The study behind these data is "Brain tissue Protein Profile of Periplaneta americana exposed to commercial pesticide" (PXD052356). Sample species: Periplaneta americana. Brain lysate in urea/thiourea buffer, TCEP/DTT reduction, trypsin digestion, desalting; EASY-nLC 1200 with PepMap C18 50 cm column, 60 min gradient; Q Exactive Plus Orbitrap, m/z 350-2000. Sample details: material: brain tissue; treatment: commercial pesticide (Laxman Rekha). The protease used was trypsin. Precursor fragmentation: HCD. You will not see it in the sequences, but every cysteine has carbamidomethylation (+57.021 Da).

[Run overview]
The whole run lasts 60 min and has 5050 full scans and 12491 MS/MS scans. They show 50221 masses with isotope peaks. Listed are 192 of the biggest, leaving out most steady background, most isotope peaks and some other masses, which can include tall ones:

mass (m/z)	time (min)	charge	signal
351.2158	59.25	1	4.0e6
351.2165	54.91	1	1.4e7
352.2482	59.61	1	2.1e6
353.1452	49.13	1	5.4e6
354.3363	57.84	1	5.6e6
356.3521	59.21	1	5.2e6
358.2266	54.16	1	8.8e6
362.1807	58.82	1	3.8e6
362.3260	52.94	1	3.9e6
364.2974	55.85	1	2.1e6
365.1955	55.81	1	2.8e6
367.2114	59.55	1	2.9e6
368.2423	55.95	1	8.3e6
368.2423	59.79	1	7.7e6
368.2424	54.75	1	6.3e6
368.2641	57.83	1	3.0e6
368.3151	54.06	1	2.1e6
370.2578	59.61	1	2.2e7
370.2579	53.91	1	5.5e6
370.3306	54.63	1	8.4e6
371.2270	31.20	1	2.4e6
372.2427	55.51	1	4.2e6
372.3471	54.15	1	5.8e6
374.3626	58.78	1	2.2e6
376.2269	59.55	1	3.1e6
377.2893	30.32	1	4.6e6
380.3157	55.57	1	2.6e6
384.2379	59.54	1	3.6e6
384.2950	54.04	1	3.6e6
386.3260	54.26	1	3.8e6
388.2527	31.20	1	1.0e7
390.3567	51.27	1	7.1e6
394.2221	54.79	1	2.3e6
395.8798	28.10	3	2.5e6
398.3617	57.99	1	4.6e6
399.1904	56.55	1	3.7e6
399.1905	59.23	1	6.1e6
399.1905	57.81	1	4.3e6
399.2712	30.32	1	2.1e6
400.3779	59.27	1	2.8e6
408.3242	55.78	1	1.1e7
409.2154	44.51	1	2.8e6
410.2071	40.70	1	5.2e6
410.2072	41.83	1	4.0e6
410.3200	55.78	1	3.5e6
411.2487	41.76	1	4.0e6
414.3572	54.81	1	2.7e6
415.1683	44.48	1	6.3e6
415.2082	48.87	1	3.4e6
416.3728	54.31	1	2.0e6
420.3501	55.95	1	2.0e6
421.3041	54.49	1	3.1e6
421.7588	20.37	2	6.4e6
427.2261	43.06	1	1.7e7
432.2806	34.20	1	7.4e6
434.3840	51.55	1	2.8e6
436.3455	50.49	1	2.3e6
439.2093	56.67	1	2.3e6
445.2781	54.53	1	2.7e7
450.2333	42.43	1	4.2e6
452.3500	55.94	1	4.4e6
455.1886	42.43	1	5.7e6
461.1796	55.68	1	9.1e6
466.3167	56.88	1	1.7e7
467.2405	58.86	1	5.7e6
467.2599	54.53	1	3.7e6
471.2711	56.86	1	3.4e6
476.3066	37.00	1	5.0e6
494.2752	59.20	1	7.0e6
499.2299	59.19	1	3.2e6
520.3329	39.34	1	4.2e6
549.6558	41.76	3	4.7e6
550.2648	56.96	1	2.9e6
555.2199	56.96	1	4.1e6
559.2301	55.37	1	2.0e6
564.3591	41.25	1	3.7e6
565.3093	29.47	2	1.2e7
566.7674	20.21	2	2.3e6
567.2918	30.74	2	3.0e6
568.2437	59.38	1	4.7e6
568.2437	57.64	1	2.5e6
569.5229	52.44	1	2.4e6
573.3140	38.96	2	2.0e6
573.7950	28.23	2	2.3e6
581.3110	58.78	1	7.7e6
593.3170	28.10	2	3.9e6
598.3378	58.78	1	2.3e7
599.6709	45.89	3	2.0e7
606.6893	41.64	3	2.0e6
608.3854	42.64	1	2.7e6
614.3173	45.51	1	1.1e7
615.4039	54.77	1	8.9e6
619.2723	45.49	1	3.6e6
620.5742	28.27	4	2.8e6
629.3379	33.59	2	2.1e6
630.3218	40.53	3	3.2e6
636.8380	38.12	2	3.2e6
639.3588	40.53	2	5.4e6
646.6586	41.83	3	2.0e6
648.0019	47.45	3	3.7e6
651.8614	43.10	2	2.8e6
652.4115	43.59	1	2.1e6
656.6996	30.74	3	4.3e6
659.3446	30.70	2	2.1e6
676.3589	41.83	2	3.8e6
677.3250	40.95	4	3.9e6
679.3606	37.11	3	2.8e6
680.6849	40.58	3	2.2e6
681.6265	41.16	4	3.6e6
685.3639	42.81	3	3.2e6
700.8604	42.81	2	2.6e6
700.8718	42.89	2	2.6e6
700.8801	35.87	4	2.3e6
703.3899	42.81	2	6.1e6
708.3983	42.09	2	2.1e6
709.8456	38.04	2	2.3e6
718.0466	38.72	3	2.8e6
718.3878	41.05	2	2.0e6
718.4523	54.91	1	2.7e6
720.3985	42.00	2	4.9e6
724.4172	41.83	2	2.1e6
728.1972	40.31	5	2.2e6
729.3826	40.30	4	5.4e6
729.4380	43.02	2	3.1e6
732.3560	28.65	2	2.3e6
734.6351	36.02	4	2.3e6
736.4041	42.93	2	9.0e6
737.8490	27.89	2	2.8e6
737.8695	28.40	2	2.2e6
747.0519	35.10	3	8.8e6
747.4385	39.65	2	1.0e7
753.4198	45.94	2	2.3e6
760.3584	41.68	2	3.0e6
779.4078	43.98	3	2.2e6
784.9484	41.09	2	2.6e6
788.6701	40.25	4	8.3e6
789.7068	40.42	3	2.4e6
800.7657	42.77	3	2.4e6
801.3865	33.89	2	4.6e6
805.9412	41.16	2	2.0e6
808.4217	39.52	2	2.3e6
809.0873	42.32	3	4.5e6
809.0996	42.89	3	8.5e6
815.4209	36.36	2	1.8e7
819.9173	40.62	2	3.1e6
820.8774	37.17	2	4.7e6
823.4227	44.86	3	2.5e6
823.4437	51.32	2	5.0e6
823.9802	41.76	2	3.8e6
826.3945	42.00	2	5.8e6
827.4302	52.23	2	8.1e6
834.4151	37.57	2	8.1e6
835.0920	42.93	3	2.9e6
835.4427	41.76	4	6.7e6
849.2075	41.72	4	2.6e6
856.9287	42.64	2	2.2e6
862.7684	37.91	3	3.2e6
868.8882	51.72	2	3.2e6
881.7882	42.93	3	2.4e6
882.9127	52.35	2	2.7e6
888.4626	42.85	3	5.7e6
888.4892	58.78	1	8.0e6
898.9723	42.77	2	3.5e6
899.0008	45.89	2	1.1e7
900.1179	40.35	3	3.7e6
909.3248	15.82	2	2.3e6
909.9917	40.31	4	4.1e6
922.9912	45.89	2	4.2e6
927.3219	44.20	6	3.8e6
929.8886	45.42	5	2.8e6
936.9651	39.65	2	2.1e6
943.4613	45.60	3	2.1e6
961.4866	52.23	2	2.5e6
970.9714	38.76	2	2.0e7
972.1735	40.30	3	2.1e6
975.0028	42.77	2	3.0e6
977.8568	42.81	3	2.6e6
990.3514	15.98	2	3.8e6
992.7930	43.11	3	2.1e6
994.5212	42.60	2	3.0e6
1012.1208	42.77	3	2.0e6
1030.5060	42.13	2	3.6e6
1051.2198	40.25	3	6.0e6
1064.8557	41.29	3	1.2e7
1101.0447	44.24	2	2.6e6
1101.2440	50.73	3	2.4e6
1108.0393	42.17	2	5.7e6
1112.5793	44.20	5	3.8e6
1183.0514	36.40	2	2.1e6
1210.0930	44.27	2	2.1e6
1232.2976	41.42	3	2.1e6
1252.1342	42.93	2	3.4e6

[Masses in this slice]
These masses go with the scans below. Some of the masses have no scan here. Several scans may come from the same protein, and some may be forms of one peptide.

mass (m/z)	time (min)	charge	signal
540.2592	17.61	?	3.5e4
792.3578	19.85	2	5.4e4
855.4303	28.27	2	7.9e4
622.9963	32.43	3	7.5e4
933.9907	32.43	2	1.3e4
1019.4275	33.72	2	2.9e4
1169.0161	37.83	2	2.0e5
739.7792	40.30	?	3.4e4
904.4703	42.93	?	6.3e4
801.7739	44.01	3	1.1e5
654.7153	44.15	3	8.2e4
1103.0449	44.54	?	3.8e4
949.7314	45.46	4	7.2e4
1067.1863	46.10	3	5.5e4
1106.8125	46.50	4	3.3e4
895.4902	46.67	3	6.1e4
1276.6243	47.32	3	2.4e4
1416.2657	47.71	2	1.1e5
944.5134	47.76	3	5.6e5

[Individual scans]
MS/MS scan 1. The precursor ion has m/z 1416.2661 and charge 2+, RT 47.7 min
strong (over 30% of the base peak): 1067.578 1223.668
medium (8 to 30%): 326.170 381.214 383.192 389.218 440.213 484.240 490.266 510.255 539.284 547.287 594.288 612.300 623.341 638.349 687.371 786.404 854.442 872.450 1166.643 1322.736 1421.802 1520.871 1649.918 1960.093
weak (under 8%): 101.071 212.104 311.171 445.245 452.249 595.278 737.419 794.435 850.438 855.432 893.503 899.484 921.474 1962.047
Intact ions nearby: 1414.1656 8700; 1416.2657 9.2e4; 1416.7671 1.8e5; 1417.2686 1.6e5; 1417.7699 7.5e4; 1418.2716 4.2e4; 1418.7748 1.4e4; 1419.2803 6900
Suggested sequence: FLQTGPLDPNVEVVVGVPAIYLEYAK - almost certain
Peaks accounted for: 1067.58 y9, 1223.67 y11, 1960.09 y18, 1322.74 y12, 1421.80 y13, 786.40 y6, 872.45 b8, 1649.92 y15, 539.28 int PNVEV, 854.44 b8-H2O, 326.17 int PLD, 383.19 int GPLD, 510.26 y4, 547.29 b5, 623.34 y5, 687.37 int PAIYLE, 1520.87 y14, 490.27 b4, 389.22 b3, 1166.64 y10, 638.35 int PNVEVV, 440.21 int LDPN, 381.21 y3, 855.43 b8-NH3, 101.07 imm(Q), 445.25 int PAIY, 212.10 int PN, 899.48 y7, 311.17 int PNV

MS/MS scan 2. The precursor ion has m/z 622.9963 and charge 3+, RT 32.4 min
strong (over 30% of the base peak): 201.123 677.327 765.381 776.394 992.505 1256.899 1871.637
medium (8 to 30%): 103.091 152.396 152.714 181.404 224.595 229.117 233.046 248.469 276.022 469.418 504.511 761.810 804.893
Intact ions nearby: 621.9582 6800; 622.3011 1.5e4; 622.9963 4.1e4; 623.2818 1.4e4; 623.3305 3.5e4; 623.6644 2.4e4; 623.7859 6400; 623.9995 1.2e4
Suggested sequence: VAHALESGLNVVACIGEK - about even
Peaks accounted for: 776.39 y7, 677.33 y6, 765.38 b8, 992.51 b10

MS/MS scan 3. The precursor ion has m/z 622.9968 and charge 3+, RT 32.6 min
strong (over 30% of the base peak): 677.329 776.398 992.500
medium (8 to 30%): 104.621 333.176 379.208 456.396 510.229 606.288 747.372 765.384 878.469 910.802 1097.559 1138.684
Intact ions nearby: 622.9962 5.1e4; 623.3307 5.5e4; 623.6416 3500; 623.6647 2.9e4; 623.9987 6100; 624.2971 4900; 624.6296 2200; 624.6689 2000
Suggested sequence: VAHALESGLNVVACIGEK - highly likely
Peaks accounted for: 677.33 y6, 776.40 y7, 992.50 b10, 333.18 y3, 765.38 b8, 878.47 b9, 606.29 y5, 747.37 b8-H2O, 379.21 b4

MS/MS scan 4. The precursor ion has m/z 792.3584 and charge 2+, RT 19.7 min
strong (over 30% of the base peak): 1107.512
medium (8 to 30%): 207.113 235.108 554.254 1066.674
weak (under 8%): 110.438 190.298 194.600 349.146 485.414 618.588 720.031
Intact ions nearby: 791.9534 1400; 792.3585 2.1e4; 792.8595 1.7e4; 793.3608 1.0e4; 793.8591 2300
Suggested sequence: SFGGQPGAEEASQYR - about even
Peaks accounted for: 1107.51 y10, 207.11 a2, 554.25 y10 2+, 235.11 b2, 349.15 b4

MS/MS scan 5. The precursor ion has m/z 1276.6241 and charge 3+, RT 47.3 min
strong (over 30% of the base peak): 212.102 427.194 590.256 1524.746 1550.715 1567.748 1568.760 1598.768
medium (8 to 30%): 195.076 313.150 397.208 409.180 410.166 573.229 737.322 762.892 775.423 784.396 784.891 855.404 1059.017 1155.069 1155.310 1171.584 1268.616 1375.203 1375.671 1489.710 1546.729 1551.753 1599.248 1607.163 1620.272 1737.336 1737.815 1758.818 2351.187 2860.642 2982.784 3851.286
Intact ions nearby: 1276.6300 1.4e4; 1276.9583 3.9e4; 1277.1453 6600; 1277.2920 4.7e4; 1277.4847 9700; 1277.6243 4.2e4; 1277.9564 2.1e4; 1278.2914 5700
Suggested sequence: unassigned

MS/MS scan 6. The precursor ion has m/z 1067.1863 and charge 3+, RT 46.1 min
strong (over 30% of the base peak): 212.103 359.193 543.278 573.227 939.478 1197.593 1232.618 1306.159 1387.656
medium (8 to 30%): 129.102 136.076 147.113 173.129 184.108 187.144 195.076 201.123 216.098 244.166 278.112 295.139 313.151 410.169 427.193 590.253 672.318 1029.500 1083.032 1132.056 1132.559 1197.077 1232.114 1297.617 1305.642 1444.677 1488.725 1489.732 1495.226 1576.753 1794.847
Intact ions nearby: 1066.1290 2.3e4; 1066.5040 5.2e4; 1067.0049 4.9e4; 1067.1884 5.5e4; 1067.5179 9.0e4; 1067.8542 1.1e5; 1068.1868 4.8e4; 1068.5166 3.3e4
Suggested sequence: NPTNYFAEVEQIAFSPAHMIPGIEPSPDK - highly likely
Peaks accounted for: 939.48 y9, 543.28 y5, 1232.62 y23 2+ isotope, 359.19 y3, 212.10 b2, 573.23 b5-NH3, 590.25 b5, 427.19 b4, 313.15 b3, 672.32 y6, 1232.11 y23 2+, 195.08 b2-NH3, 295.14 b3-H2O, 410.17 b4-NH3, 1305.64 y24 2+, 216.10 int TN, 136.08 imm(Y), 184.11 a2, 278.11 int NY, 129.10 y1-H2O, 147.11 y1

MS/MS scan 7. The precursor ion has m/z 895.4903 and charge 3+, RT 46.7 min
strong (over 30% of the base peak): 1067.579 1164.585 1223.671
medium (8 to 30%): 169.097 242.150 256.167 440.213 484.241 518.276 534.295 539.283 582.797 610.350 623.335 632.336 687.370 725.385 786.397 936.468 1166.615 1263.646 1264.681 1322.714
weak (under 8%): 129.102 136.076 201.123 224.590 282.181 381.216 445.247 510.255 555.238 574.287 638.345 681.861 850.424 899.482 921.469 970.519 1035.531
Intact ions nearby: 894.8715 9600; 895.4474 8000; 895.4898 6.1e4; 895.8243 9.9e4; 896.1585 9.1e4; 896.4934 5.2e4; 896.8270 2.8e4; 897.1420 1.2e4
Compared with scan 1, the neutral mass is about 147.07 Da lighter. Recurring here: that scan's y3, y4, y5, y6, y7, y9, y11 and y12. Moved by the same mass: that scan's b3 to 242.15 (b2 here), b8 to 725.39 (b7 here).
Suggested sequence: LQTGPLDPNVEVVVGVPAIYLEYAK - almost certain
Peaks accounted for: 1067.58 y9, 1223.67 y11, 1164.59 b11, 725.39 b7, 534.30 y9 2+, 440.21 int LDPN, 242.15 b2, 169.10 int PA, 936.47 b9, 786.40 y6, 1263.65 b12, 687.37 int PAIYLE, 1322.71 y12, 539.28 int PNVEV, 610.35 b6, 256.17 int VVG, 623.34 y5, 638.35 int PNVEVV, 381.22 y3, 129.10 y1-H2O, 970.52 y8, 510.26 y4, 136.08 imm(Y), 899.48 y7, 282.18 int PAI, 1035.53 b10, 201.12 y2-NH3

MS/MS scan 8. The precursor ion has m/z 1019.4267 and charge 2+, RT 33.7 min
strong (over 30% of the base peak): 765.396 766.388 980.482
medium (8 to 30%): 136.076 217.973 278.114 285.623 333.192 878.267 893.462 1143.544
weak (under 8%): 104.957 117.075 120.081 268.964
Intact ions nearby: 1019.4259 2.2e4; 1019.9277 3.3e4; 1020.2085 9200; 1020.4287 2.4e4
Suggested sequence: YNTGDDDNYSQPSTFWK - highly likely
Peaks accounted for: 765.40 y6, 980.48 y8, 333.19 y2, 136.08 imm(Y), 278.11 b2, 1143.54 y9, 893.46 y7, 878.27 b8-NH3, 120.08 imm(F)

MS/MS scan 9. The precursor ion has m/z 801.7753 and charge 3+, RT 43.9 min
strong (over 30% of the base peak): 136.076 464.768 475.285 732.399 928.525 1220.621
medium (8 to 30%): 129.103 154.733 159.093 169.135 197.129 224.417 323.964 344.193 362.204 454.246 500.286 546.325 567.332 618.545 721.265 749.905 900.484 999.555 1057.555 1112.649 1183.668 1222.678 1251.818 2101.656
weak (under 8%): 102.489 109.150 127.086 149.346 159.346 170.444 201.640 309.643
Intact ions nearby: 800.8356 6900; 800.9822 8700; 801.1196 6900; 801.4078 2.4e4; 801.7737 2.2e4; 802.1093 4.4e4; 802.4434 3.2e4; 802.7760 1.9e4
Suggested sequence: IKDWSK[Carbamyl]VVLAYEPVWAIGTGK - about even; or IK[Carbamyl]DWSKVVLAYEPVWAIGTGK - less likely
The site of the modification is ambiguous.
Fragments explained for the first candidate: 928.53 y9, 136.08 imm(Y), 732.40 y7, 464.77 y9 2+, 475.29 y5, 1220.62 y11, 999.56 b8, 362.20 y4, 1183.67 b10, 197.13 int PV, 546.33 y6, 129.10 y1-H2O, 1057.56 y10, 500.29 b8 2+, 900.48 b7, 1112.65 b9, 159.09 imm(W), 344.19 y4-H2O

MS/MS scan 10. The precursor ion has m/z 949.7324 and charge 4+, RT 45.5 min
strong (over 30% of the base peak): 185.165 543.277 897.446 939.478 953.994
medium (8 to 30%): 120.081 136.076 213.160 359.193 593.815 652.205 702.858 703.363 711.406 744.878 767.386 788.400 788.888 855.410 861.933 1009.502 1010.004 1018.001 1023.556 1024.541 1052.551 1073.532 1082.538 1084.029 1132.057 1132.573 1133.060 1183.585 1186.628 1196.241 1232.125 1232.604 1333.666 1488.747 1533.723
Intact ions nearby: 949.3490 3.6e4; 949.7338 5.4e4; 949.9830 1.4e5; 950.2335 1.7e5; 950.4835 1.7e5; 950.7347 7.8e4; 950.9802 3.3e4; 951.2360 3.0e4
Relative to scan 6, this peptide measures about 596.36 Da heavier. Shared peaks include scan 6's y3, y5, y9 and y23 2+. Shifted by that mass: that scan's b4 to 1023.56 (b9 here), b5 to 1186.63 (b10 here).
Suggested sequence: LVLDRNPTNYFAEVEQIAFSPAHMIPGIEPSPDK - almost certain
Peaks accounted for: 939.48 y9, 897.45 y17 2+, 543.28 y5, 185.17 a2, 953.99 y18 2+, 1082.54 y20 2+, 593.82 b10 2+, 1023.56 b9, 213.16 b2, 1186.63 b10, 120.08 imm(F), 359.19 y3, 136.08 imm(Y), 861.93 y16 2+, 744.88 y14 2+, 788.40 y15 2+, 1010.00 y19-NH3 2+ isotope, 1488.75 y14, 1232.13 y23 2+, 767.39 b13 2+, 1183.59 y11, 1018.00 y19 2+, 703.36 b12 2+ isotope, 702.86 b12 2+, 1333.67 b11, 1073.53 y20-H2O 2+, 1009.50 y19-NH3 2+, 711.41 b6, 1052.55 y10, 1132.06 y21 2+

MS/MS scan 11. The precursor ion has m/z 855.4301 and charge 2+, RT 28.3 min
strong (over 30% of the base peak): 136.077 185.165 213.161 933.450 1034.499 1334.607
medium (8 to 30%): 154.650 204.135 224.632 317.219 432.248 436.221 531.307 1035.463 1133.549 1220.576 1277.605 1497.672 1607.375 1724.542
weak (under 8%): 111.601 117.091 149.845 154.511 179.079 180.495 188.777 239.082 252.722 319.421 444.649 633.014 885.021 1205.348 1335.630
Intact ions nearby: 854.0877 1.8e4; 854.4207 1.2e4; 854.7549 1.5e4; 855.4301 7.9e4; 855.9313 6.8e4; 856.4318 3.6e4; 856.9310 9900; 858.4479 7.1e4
Suggested sequence: IVYGGSVTGANCVDLGK - almost certain
Peaks accounted for: 1034.50 y10, 933.45 y9, 185.17 a2, 213.16 b2, 136.08 imm(Y), 1133.55 y11, 1497.67 y15, 204.14 y2, 432.25 y4, 531.31 y5, 1277.61 y13, 317.22 y3, 1220.58 y12

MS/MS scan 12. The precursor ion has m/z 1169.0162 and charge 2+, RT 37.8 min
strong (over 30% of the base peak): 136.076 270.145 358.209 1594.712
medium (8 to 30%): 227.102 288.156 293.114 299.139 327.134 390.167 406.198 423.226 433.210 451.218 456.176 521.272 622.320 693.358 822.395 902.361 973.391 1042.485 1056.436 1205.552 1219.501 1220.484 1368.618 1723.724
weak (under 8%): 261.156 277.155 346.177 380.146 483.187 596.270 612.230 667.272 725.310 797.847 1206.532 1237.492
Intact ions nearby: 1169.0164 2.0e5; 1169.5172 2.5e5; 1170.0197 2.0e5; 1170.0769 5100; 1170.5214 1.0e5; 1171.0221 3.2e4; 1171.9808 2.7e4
Suggested sequence: SSIYYEPEYYGYEATYPGGK - almost certain
Peaks accounted for: 358.21 y4, 1594.71 y14, 270.15 b3-H2O, 136.08 imm(Y), 288.16 b3, 327.13 int YY, 299.14 int YY-CO, 1042.49 y10, 521.27 y5, 1205.55 y11, 693.36 y7, 451.22 b4, 293.11 int YE, 456.18 int YYE, 622.32 y6, 390.17 int YEP, 1368.62 y12, 423.23 a4, 822.40 y8, 227.10 int EP, 433.21 b4-H2O, 261.16 y3, 277.16 int IY, 725.31 b6-H2O, 596.27 b5-H2O

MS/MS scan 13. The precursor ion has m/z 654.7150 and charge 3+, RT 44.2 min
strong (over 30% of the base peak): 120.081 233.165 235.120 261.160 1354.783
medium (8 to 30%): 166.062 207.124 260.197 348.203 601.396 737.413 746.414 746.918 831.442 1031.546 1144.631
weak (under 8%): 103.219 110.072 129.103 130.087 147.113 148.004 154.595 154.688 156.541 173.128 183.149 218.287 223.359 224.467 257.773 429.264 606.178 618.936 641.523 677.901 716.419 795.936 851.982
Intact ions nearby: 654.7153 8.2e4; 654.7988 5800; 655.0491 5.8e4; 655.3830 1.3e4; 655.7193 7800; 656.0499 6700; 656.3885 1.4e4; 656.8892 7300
Suggested sequence: LFLPHPILSLDDLEVIK - almost certain
Peaks accounted for: 233.17 a2, 235.12 int PH, 1354.78 y12, 261.16 b2, 120.08 imm(F), 348.20 int LPH, 207.12 int PH-CO, 831.44 y7, 260.20 y2, 1144.63 y10, 601.40 y5, 737.41 y13-H2O 2+, 746.92 y13 2+ isotope, 1031.55 y9, 746.41 y13 2+, 147.11 y1, 716.42 y6, 110.07 imm(H), 129.10 y1-H2O, 851.98 b15 2+, 677.90 y12 2+, 130.09 y1-NH3

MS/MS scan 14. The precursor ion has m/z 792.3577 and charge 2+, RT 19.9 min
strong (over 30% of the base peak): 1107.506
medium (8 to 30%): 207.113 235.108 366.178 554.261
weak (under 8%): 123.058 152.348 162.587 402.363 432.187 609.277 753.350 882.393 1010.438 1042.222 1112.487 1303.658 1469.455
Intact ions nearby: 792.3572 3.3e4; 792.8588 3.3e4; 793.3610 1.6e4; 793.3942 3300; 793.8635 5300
Suggested sequence: SFGGQPGAEEASQYR - highly likely
Peaks accounted for: 1107.51 y10, 554.26 y10 2+, 207.11 a2, 235.11 b2, 1010.44 y9, 882.39 y7, 753.35 y6, 609.28 y11-H2O 2+

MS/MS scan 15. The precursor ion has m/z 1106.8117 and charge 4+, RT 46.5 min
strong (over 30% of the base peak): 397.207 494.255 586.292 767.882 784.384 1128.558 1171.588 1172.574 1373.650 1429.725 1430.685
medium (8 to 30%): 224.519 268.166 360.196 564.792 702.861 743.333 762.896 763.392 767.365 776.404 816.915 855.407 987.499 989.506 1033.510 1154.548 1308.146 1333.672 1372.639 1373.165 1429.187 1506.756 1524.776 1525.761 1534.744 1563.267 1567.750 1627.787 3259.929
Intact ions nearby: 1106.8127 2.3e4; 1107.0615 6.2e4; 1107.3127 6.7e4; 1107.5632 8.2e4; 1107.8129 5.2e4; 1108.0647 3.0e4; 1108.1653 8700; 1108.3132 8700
Suggested sequence: LVLDRNPTNYFAEVEQIAFSPAHMIPGIEPSPDK[Carbamyl]MLQGR - less likely
Peaks accounted for: 1171.59 y10, 586.29 y10 2+, 397.21 int PGIE, 784.38 y14 2+, 494.26 y8 2+, 1172.57 y31 3+, 1154.55 y10-NH3, 1567.75 y14, 816.92 b14 2+, 702.86 b12 2+, 987.50 y8, 1372.64 b24 2+, 1429.19 b25 2+, 360.20 y3, 1333.67 b11

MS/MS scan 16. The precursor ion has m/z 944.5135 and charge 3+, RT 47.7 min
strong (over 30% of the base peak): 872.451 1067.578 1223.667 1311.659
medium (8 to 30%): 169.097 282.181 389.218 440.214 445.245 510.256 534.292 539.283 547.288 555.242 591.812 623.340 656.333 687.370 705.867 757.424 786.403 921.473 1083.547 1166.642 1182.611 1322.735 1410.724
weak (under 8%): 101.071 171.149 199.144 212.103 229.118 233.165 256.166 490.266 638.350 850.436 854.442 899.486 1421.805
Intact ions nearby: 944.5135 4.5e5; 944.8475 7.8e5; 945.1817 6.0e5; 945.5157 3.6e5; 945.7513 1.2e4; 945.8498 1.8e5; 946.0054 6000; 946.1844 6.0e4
Same neutral mass as scan 1, in a different charge state and at about the same time. Shared peaks include that scan's y5, y6, y7, y9, y10, y11, y12 and y13.
Suggested sequence: FLQTGPLDPNVEVVVGVPAIYLEYAK - almost certain
Peaks accounted for: 1067.58 y9, 1223.67 y11, 1311.66 b12, 872.45 b8, 1322.74 y12, 440.21 int LDPN, 534.29 y9 2+, 757.42 b7, 1083.55 b10, 786.40 y6, 1410.72 b13, 687.37 int PAIYLE, 389.22 b3, 1166.64 y10, 539.28 int PNVEV, 445.25 int PAIY, 1182.61 b11, 547.29 b5, 623.34 y5, 510.26 y4, 282.18 int PAI, 169.10 int PA, 899.49 y7, 256.17 int VVG, 1421.81 y13, 490.27 b4, 212.10 int PN, 229.12 int LD, 199.14 int VV, 171.15 int VV-CO, 854.44 b8-H2O, 101.07 imm(Q), 638.35 int PNVEVV, 233.17 a2

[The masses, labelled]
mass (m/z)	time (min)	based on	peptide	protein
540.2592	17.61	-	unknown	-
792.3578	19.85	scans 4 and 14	SFGGQPGAEEASQYR	Uncharacterized protein (A0ABQ8S6H3)
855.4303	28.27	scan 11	IVYGGSVTGANCVDLGK	Triosephosphate isomerase (A0A2P0XIH0)
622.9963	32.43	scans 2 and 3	VAHALESGLNVVACIGEK	Triosephosphate isomerase (A0A2P0XIH0)
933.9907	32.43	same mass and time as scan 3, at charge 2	VAHALESGLNVVACIGEK	Triosephosphate isomerase (A0A2P0XIH0)
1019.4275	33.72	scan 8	YNTGDDDNYSQPSTFWK	Catalase core domain-containing protein (A0ABQ8SQP9)
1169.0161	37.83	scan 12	SSIYYEPEYYGYEATYPGGK	Uncharacterized protein (A0ABQ8S6H3)
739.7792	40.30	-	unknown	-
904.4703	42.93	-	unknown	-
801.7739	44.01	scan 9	IKDWSK[Carbamyl]VVLAYEPVWAIGTGK (site uncertain)	Triosephosphate isomerase (A0A2P0XIH0)
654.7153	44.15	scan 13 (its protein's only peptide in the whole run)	LFLPHPILSLDDLEVIK	glutamate synthase (NADH) (A0ABQ8SRH4) (rests on one peptide)
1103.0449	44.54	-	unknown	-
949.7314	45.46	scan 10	LVLDRNPTNYFAEVEQIAFSPAHMIPGIEPSPDK	Catalase core domain-containing protein (A0ABQ8SQP9)
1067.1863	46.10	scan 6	NPTNYFAEVEQIAFSPAHMIPGIEPSPDK	Catalase core domain-containing protein (A0ABQ8SQP9)
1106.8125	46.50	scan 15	LVLDRNPTNYFAEVEQIAFSPAHMIPGIEPSPDK[Carbamyl]MLQGR (only a guess)	Catalase core domain-containing protein (A0ABQ8SQP9), if the peptide is right
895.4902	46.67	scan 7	LQTGPLDPNVEVVVGVPAIYLEYAK	Triosephosphate isomerase (A0A2P0XIH0)
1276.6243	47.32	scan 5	unknown	-
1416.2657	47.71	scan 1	FLQTGPLDPNVEVVVGVPAIYLEYAK	Triosephosphate isomerase (A0A2P0XIH0)
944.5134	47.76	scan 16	FLQTGPLDPNVEVVVGVPAIYLEYAK	Triosephosphate isomerase (A0A2P0XIH0)

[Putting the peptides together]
- Scans 1, 3, 7, 9, 11 and 16: 5 peptides of Triosephosphate isomerase (A0A2P0XIH0). These scans cover residues 26-51, 112-129, 153-173 and 205-221 of its 247 residues. Scan 2 may belong here too.
- Scans 6, 8 and 10: 3 peptides of Catalase core domain-containing protein (ANN_16541, A0ABQ8SQP9). These scans cover residues 196-229 and 342-358 of its 421 residues. Scan 15 may belong here too.
- Scans 12 and 14: 2 peptides of Uncharacterized protein (ANN_21635, A0ABQ8S6H3). These scans cover residues 184-218 of its 264 residues. Scan 4 may belong here too.